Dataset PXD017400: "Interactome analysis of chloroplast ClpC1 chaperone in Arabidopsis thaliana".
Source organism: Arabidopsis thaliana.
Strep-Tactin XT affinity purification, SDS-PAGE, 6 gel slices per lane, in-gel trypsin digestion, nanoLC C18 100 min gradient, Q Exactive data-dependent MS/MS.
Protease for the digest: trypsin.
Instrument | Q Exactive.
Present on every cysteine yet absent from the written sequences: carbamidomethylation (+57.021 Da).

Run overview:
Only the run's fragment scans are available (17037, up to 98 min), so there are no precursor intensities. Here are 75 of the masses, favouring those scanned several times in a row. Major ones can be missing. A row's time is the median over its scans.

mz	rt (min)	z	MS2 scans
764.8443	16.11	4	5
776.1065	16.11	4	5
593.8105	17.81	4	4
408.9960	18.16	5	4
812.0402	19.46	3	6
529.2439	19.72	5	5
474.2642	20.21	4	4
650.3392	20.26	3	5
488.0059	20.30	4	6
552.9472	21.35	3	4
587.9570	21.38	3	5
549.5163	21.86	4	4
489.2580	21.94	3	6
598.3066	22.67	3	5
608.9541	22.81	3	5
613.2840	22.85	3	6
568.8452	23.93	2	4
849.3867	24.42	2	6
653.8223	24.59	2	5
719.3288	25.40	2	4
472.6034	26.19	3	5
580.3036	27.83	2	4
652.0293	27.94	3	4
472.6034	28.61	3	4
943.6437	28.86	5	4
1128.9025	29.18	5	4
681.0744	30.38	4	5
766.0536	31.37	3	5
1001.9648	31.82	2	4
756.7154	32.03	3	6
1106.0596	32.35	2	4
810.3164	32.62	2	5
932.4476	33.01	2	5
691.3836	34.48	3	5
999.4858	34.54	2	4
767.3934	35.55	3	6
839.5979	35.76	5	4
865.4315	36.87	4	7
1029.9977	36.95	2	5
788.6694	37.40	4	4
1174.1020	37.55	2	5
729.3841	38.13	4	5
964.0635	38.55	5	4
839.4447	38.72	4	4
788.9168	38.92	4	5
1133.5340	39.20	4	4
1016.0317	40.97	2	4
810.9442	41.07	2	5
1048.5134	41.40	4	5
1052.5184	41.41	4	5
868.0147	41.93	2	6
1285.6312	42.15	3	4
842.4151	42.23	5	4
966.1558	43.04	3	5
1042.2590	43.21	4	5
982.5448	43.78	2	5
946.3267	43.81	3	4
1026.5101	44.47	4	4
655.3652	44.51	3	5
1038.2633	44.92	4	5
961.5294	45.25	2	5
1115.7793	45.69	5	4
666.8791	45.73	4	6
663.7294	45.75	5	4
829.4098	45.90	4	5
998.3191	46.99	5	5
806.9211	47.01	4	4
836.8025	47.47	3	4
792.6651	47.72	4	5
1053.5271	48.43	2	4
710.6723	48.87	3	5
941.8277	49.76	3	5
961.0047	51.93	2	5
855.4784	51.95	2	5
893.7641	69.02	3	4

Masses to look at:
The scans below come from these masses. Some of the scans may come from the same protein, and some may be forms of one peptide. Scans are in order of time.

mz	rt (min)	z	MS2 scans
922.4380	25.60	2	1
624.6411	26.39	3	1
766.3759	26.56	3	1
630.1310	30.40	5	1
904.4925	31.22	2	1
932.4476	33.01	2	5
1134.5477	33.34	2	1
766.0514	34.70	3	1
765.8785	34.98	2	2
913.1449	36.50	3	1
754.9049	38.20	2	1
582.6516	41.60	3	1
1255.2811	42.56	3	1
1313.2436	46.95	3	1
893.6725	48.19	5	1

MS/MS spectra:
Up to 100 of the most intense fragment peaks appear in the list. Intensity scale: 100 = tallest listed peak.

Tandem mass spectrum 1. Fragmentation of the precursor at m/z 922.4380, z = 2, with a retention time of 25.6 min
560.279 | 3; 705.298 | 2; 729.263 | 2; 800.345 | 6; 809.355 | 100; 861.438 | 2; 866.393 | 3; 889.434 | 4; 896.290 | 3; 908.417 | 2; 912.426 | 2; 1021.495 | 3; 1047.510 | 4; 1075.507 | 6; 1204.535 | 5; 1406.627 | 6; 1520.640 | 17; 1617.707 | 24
Peptide: ILPGGSDEGETS(fo)IEQAGR (prob. 0.20) or ILPGGSDEGET(fo)SIEQAGR (prob. 0.15)
The fragments leave the site open.
Protein: Alanine-tRNA ligase, putative (DUF760) (At1g48450, Q9LP80), if the peptide is right
Peak assignments, assuming the first:
- 560.28: y5
- 800.35: y16-H2O++
- 809.36: y16++
- 889.43: y8
- 1075.51: y10
- 1204.54: y11
- 1406.63: y13
- 1520.64: y15
- 1617.71: y16

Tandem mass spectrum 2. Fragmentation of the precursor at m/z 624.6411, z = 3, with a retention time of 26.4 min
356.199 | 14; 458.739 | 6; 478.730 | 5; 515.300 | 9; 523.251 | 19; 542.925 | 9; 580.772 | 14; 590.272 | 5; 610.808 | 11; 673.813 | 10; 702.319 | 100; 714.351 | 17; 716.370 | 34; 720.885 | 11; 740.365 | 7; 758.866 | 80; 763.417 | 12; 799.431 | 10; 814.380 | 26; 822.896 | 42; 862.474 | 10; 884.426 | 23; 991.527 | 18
Peptide: NLQIGWDESAAGDRPSR (prob. 0.99)
Protein: Auxin response factor 7 (ARF7, P93022)
Peak assignments:
- 356.20: b3
- 458.74: y9++
- 515.30: y4
- 523.25: y10++
- 580.77: y11++
- 673.81: y12++
- 702.32: y13++
- 758.87: y14++
- 814.38: y15-NH3++
- 822.90: y15++

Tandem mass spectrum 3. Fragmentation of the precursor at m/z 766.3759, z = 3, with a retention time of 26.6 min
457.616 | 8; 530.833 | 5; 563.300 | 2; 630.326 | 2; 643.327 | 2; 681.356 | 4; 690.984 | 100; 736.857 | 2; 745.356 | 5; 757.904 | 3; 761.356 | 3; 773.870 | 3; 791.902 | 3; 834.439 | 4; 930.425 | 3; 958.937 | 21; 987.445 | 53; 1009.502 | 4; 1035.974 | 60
Peptide: ILPGGSD(-h2o)EGETSIEQAGRDVER (prob. 0.25) or ILPGGSDE(-h2o)GETSIEQAGRDVER (prob. 0.10)
The fragments leave the site open.
Protein: Alanine-tRNA ligase, putative (DUF760) (At1g48450, Q9LP80), if the peptide is right
Peak assignments, assuming the first:
- 630.33: y11++
- 690.98: y20+++
- 736.86: y13-NH3++
- 930.43: y17++
- 958.94: y18++
- 987.45: y19++
- 1035.97: y20++

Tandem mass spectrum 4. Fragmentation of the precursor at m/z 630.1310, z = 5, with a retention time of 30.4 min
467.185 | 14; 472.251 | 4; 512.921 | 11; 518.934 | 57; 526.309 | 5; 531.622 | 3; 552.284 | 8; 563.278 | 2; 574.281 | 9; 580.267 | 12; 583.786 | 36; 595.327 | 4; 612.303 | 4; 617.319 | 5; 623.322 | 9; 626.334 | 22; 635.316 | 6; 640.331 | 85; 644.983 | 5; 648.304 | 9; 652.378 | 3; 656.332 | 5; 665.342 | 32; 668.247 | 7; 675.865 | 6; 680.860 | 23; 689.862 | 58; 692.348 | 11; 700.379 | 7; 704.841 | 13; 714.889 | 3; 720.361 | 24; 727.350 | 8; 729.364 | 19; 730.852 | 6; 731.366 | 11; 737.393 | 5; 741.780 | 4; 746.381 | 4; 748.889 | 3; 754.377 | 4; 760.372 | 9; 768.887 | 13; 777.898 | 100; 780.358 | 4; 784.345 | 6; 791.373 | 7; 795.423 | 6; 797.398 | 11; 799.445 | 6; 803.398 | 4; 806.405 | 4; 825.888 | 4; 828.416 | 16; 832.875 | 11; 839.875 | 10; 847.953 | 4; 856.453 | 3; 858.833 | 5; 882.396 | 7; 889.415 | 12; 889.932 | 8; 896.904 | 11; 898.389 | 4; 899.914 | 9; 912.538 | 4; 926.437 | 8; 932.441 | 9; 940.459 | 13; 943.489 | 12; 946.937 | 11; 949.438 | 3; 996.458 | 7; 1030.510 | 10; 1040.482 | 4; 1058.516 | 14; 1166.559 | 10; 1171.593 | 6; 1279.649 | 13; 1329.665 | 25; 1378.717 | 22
Peptide: (fo)-HTEALFGRPEIVITPQGTIDSSKDEHIK (prob. 0.65) or HT(fo)EALFGRPEIVITPQGTIDSSKDEHIK (prob. 0.20)
The fragments leave the site open.
Protein: Alanine-tRNA ligase, putative (DUF760) (At1g48450, Q9LP80)
Peak assignments, assuming the first:
- 467.19: b4
- 472.25: y8++
- 518.93: y14+++
- 526.31: y4
- 531.62: b14+++
- 552.28: a5
- 580.27: b5
- 583.79: b10++
- 612.30: int. PQGTID
- 623.32: y17+++
- 640.33: b11++
- 656.33: y12-H2O++
- 665.34: y12++
- 680.86: b12-H2O++
- 689.86: b12++
- 720.36: y13-H2O++
- 727.35: b6
- 729.36: y13++
- 737.39: b13-H2O++
- 768.89: y14-H2O++
- 777.90: y14++
- 828.42: y15++
- 856.45: y7
- 940.46: b8
- 943.49: y8
- 1040.48: y9-H2O
- 1058.52: y9
- 1166.56: b10
- 1171.59: y10
- 1279.65: b11
- 1329.67: y12
- 1378.72: b12

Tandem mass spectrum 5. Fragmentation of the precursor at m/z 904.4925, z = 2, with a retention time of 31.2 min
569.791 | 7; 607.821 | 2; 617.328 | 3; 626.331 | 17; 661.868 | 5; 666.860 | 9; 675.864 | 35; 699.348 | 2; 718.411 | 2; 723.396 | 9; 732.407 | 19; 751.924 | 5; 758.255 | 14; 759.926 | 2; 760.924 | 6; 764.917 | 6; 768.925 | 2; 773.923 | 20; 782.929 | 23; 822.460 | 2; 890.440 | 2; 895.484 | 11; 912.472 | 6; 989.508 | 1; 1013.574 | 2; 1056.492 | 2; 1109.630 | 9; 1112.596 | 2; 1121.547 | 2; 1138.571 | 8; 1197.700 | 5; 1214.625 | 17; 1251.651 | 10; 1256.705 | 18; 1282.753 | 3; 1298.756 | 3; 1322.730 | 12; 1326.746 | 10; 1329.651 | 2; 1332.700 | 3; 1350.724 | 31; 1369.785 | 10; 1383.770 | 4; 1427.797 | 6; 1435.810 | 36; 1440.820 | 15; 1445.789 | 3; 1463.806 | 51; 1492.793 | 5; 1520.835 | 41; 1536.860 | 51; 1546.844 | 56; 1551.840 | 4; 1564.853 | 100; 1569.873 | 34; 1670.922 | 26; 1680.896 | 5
Peptide: HTEALFGRPEIVITPQ (prob. 0.99)
Protein: Alanine-tRNA ligase, putative (DUF760) (At1g48450, Q9LP80)
Peak assignments:
- 569.79: b10++
- 617.33: b11-H2O++
- 626.33: b11++
- 666.86: b12-H2O++
- 675.86: b12++
- 699.35: b6
- 723.40: b13-H2O++
- 732.41: b13++
- 773.92: b14-H2O++
- 782.93: b14++
- 822.46: b15-H2O++
- 895.48: precursor-H2O++
- 912.47: b8
- 1109.63: y10
- 1121.55: b10-NH3
- 1138.57: b10
- 1251.65: b11
- 1256.71: y11
- 1322.73: a12
- 1332.70: b12-H2O
- 1350.72: b12
- 1369.79: y12
- 1435.81: a13
- 1440.82: y13
- 1445.79: b13-H2O
- 1463.81: b13
- 1536.86: a14
- 1546.84: b14-H2O
- 1564.85: b14
- 1569.87: y14
- 1670.92: y15

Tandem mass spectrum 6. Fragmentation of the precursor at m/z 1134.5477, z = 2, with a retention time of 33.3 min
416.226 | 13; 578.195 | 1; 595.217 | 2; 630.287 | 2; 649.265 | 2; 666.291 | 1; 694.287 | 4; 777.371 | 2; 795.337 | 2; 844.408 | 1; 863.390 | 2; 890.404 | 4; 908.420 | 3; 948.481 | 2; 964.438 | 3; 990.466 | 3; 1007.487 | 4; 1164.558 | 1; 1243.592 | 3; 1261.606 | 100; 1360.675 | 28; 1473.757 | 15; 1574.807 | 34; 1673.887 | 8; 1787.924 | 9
Peptide: FM(ox)DANVTLVPSITSSSADPSGR (prob. 0.90)
Protein: Alanine-tRNA ligase, putative (DUF760) (At1g48450, Q9LP80)
Peak assignments:
- 416.23: y4
- 578.20: b5-NH3
- 595.22: b5
- 630.29: b6-CH4SO
- 666.29: a6
- 694.29: b6
- 795.34: b7
- 863.39: y9
- 890.40: b8-H2O
- 908.42: b8
- 964.44: y10
- 990.47: b9-NH3
- 1007.49: b9
- 1164.56: y12
- 1243.59: y13-H2O
- 1261.61: y13
- 1360.68: y14
- 1473.76: y15
- 1574.81: y16
- 1673.89: y17
- 1787.92: y18

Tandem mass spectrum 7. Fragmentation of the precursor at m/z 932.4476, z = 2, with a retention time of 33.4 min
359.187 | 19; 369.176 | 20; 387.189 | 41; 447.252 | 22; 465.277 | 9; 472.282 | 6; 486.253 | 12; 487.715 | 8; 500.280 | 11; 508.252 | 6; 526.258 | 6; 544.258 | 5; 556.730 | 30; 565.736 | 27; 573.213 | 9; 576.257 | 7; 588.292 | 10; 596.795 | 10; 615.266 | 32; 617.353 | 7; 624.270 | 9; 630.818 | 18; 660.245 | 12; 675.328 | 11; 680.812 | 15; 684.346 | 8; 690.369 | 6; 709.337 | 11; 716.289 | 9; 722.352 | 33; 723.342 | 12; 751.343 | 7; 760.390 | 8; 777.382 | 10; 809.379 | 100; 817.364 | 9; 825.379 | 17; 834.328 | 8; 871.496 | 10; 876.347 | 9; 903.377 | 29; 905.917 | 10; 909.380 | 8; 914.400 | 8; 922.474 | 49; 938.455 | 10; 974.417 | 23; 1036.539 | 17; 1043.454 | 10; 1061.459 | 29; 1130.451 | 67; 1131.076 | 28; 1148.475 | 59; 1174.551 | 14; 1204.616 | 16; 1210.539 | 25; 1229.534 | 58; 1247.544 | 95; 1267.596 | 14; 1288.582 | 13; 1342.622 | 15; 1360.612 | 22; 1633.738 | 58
Peptide: DAEEQSKDASSVLGTDIV (prob. 0.99)
Protein: Alanine-tRNA ligase, putative (DUF760) (At1g48450, Q9LP80)
Peak assignments:
- 387.19: int. LGTD
- 447.25: y4
- 486.25: y5-H2O
- 487.72: b9++
- 565.74: b11-H2O++
- 573.21: b5
- 615.27: b12-H2O++
- 617.35: y6
- 624.27: b12++
- 660.25: b6
- 680.81: b13++
- 709.34: b14++
- 751.34: b15-NH3++
- 817.36: b16++
- 903.38: b8
- 974.42: b9
- 1061.46: b10
- 1130.45: b11-H2O
- 1148.48: b11
- 1229.53: b12-H2O
- 1247.54: b12
- 1342.62: b13-H2O
- 1360.61: b13
- 1633.74: b16

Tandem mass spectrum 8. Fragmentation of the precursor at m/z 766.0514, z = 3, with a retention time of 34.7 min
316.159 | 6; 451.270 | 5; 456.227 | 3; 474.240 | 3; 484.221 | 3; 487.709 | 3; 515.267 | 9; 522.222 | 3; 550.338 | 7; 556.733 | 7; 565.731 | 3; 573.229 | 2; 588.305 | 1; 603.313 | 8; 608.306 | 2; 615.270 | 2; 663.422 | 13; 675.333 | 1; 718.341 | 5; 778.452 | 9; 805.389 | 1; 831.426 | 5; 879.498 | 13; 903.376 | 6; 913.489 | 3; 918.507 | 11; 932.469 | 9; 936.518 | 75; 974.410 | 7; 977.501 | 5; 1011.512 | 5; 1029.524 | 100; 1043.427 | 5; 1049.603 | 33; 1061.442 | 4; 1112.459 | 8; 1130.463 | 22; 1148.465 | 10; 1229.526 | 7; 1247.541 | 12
Compared with scan 7, this peptide measures about 432.25 Da heavier. Recurring here: scan 7's b8, b9, b9++, b10, b11 and b12. Shifted by that mass: scan 7's y4 to 879.50 (y7 here), y6 to 1049.60 (y9 here).
Peptide: DAEEQSKDASSVLGTDIVLYR (prob. 0.99)
Protein: Alanine-tRNA ligase, putative (DUF760) (At1g48450, Q9LP80)
Peak assignments:
- 451.27: y3
- 487.71: b9++
- 522.22: b10-H2O++
- 550.34: y4
- 565.73: b11-H2O++
- 615.27: b12-H2O++
- 663.42: y5
- 778.45: y6
- 879.50: y7
- 903.38: b8
- 918.51: y8-H2O
- 936.52: y8
- 974.41: b9
- 1043.43: b10-H2O
- 1049.60: y9
- 1061.44: b10
- 1130.46: b11-H2O
- 1148.47: b11
- 1229.53: b12-H2O
- 1247.54: b12
Probably mixed in: VDTWPTLDGELER, 2+, precursor 765.88. Ions: y5 603.31, y6 718.34, y7 831.43, y8 932.47, y9 1029.52

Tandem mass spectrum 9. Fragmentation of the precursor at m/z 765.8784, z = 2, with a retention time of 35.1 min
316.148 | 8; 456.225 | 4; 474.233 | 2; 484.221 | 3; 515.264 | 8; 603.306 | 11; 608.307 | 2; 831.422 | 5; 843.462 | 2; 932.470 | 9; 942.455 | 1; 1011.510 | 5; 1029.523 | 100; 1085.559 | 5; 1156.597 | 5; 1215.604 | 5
Peptide: VDTWPTLDGELER (prob. 0.90)
Protein: Alanine-tRNA ligase, putative (DUF760) (At1g48450, Q9LP80)
Peak assignments:
- 316.15: b3
- 484.22: b4-H2O
- 515.26: y9++
- 603.31: y5
- 608.31: y10++
- 831.42: y7
- 932.47: y8
- 1011.51: y9-H2O
- 1029.52: y9
- 1215.60: y10

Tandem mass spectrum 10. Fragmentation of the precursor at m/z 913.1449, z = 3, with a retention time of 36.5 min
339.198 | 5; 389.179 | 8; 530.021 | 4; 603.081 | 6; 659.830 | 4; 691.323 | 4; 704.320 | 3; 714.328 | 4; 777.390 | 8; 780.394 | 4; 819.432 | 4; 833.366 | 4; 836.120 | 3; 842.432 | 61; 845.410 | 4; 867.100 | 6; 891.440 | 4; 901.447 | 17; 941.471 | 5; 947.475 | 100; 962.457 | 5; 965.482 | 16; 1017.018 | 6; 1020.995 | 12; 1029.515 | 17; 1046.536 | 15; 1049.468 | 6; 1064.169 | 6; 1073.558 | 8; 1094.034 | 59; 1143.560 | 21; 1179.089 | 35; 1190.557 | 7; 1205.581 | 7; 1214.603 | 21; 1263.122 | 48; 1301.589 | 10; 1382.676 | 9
Peptide: LVPAAVEQQLEQLQIDRDAEEQSK (prob. 0.99)
Protein: Alanine-tRNA ligase, putative (DUF760) (At1g48450, Q9LP80)
Peak assignments:
- 691.32: y6
- 780.39: y13++
- 901.45: y15++
- 962.46: y8
- 965.48: y16++
- 1021.00: y17-NH3++
- 1029.52: y17++
- 1094.03: y18++
- 1143.56: y19++
- 1179.09: y20++
- 1190.56: y10
- 1205.58: y21-H2O++
- 1214.60: y21++
- 1263.12: y22++
- 1301.59: y11-NH3

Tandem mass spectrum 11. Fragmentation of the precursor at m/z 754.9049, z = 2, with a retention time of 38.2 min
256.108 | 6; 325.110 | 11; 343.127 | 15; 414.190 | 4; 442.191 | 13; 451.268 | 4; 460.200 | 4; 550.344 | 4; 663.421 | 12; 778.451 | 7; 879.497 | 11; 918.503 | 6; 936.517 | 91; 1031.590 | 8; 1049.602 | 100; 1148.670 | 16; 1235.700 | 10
Compared with scan 8, the neutral mass is about 787.34 Da lighter. Shared peaks include that scan's y3, y5, y6, y7, y8 and y9.
Peptide: DASSVLGTDIVLYR (prob. 0.99)
Protein: Alanine-tRNA ligase, putative (DUF760) (At1g48450, Q9LP80)
Peak assignments:
- 343.13: b4-H2O
- 442.19: b5-H2O
- 451.27: y3
- 663.42: y5
- 778.45: y6
- 879.50: y7
- 918.50: y8-H2O
- 936.52: y8
- 1031.59: y9-H2O
- 1049.60: y9
- 1148.67: y10
- 1235.70: y11

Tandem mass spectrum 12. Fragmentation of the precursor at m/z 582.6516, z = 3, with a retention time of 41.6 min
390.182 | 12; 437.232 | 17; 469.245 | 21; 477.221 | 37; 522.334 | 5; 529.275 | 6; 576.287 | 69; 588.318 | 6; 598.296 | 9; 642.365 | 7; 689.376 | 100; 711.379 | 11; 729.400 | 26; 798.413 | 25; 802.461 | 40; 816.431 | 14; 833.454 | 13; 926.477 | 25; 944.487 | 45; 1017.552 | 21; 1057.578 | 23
Peptide: SPVGQFLSQILVSHPH (prob. 0.98)
Protein: Alanine-tRNA ligase, putative (DUF760) (At1g48450, Q9LP80)
Peak assignments:
- 390.18: y3
- 469.25: b5
- 477.22: y4
- 576.29: y5
- 598.30: b6-H2O
- 642.37: int. PVGQFL
- 689.38: y6
- 711.38: b7-H2O
- 729.40: b7
- 798.41: b8-H2O
- 802.46: y7
- 816.43: b8
- 926.48: b9-H2O
- 944.49: b9
- 1017.55: y9
- 1057.58: b10

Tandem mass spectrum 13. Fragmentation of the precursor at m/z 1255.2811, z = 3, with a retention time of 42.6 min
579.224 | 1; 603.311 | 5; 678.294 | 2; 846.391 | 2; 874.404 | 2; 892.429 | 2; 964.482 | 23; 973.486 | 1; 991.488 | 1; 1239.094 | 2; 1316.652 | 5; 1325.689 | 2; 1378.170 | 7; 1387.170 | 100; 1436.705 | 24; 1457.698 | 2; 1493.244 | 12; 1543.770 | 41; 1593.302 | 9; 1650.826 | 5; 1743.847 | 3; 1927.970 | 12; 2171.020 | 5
Peptide: FMDANVTLVPSITSSSADPSGRVDTWPTLDGELER (prob. 0.90)
Protein: Alanine-tRNA ligase, putative (DUF760) (At1g48450, Q9LP80)
Peak assignments:
- 579.22: b5
- 603.31: y5
- 678.29: b6
- 892.43: b8
- 964.48: y17++
- 973.49: b9-H2O
- 991.49: b9
- 1316.65: y11
- 1378.17: y26-H2O++
- 1387.17: y26++
- 1436.71: y27++
- 1493.24: y28++
- 1543.77: y29++
- 1593.30: y30++
- 1927.97: y17

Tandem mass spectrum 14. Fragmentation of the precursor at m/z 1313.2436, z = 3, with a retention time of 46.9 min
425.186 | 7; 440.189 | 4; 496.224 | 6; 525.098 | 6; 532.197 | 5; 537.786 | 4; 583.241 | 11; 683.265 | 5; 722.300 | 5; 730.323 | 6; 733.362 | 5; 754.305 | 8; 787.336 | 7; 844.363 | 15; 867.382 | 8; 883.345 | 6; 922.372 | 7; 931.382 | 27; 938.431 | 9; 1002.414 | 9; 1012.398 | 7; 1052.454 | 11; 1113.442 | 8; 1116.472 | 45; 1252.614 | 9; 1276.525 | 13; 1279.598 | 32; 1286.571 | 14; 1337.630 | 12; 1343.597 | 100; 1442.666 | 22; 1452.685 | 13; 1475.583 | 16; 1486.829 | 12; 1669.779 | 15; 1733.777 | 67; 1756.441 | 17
Peptide: NFYEEAEETYQAVSSNQDVGSFVGGINASGGFSSDM(ox)K (prob. 0.99)
Protein: Alanine-tRNA ligase, putative (DUF760) (At1g48450, Q9LP80)
Peak assignments:
- 425.19: b3
- 583.24: y5
- 683.27: b5
- 754.31: b6
- 787.34: y7
- 844.36: y8
- 867.38: y18++
- 883.35: b7
- 931.38: y9
- 1002.41: y10
- 1012.40: b8
- 1113.44: b9
- 1116.47: y11
- 1276.53: b10
- 1279.60: y14-CH4SO
- 1286.57: y13
- 1343.60: y14
- 1442.67: y15
- 1475.58: b12
- 1669.78: y18-CH4SO
- 1733.78: y18

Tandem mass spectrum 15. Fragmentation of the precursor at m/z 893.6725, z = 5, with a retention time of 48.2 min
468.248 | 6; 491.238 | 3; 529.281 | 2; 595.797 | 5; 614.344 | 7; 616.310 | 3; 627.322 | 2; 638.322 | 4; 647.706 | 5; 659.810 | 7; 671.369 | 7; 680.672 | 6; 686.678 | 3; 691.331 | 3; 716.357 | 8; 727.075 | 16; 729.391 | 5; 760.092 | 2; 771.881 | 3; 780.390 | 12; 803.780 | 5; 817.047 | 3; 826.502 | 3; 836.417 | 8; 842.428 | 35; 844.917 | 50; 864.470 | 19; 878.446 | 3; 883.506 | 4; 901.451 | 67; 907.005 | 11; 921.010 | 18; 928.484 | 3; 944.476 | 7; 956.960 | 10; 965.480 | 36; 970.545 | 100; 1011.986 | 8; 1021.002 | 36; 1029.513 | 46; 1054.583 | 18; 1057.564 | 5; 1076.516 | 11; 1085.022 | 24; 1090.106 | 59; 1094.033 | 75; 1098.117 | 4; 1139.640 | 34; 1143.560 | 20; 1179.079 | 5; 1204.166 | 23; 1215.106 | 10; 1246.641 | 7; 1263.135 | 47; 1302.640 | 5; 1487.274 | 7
Relative to scan 10, this peptide measures about 1726.91 Da heavier. Shared peaks include that scan's y13++, y15++, y16++, y17++, y18++, y19++, y20++ and y22++.
Peptide: SPVGQFLSQILVSHPHLVPAAVEQQLEQLQIDRDAEEQSK (prob. 0.99)
Protein: Alanine-tRNA ligase, putative (DUF760) (At1g48450, Q9LP80)
Peak assignments:
- 468.25: int. PAAVE
- 491.24: y4
- 529.28: int. PVGQF
- 595.80: y10++
- 614.34: b17+++
- 616.31: b6
- 659.81: y11++
- 686.68: y17+++
- 691.33: y6
- 716.36: y12++
- 727.08: b21+++
- 729.39: b7
- 760.09: b22+++
- 771.88: y13-NH3++
- 780.39: y13++
- 842.43: y22+++
- 844.92: y14++
- 864.47: b16++
- 901.45: y15++
- 921.01: b17++
- 944.48: b9
- 956.96: y16-NH3++
- 965.48: y16++
- 970.55: b18++
- 1021.00: y17-NH3++
- 1029.51: y17++
- 1054.58: b20++
- 1057.56: b10
- 1085.02: y18-H2O++
- 1090.11: b21++
- 1094.03: y18++
- 1139.64: b22++
- 1143.56: y19++
- 1179.08: y20++
- 1204.17: b23++
- 1263.14: y22++

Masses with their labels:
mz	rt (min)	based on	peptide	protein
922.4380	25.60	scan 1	ILPGGSDEGETS(fo)IEQAGR (only a guess)	Alanine-tRNA ligase, putative (DUF760) (Q9LP80), if the peptide is right
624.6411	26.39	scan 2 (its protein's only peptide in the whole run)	NLQIGWDESAAGDRPSR	ARF7 (rests on one peptide)
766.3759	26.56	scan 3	ILPGGSD(-h2o)EGETSIEQAGRDVER (only a guess)	Alanine-tRNA ligase, putative (DUF760) (Q9LP80), if the peptide is right
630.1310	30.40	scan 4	(fo)-HTEALFGRPEIVITPQGTIDSSKDEHIK (site uncertain)	Alanine-tRNA ligase, putative (DUF760) (Q9LP80)
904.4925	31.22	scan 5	HTEALFGRPEIVITPQ	Alanine-tRNA ligase, putative (DUF760) (Q9LP80)
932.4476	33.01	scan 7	DAEEQSKDASSVLGTDIV	Alanine-tRNA ligase, putative (DUF760) (Q9LP80)
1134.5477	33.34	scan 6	FM(ox)DANVTLVPSITSSSADPSGR	Alanine-tRNA ligase, putative (DUF760) (Q9LP80)
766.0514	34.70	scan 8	DAEEQSKDASSVLGTDIVLYR	Alanine-tRNA ligase, putative (DUF760) (Q9LP80)
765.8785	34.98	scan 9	VDTWPTLDGELER	Alanine-tRNA ligase, putative (DUF760) (Q9LP80)
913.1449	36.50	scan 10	LVPAAVEQQLEQLQIDRDAEEQSK	Alanine-tRNA ligase, putative (DUF760) (Q9LP80)
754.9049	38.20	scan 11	DASSVLGTDIVLYR	Alanine-tRNA ligase, putative (DUF760) (Q9LP80)
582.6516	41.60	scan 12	SPVGQFLSQILVSHPH	Alanine-tRNA ligase, putative (DUF760) (Q9LP80)
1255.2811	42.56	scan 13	FMDANVTLVPSITSSSADPSGRVDTWPTLDGELER	Alanine-tRNA ligase, putative (DUF760) (Q9LP80)
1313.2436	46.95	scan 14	NFYEEAEETYQAVSSNQDVGSFVGGINASGGFSSDM(ox)K	Alanine-tRNA ligase, putative (DUF760) (Q9LP80)
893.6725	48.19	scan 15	SPVGQFLSQILVSHPHLVPAAVEQQLEQLQIDRDAEEQSK	Alanine-tRNA ligase, putative (DUF760) (Q9LP80)

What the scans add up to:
- Scans 4, 5, 6, 7, 8, 9, 10, 11, 12, 13, 14 and 15: 12 peptides of Alanine-tRNA ligase, putative (DUF760) (At1g48450, Q9LP80). These scans cover residues 90-143, 169-203, 290-326 and 360-387 of its 423 residues. Scans 1 and 3 may belong here too.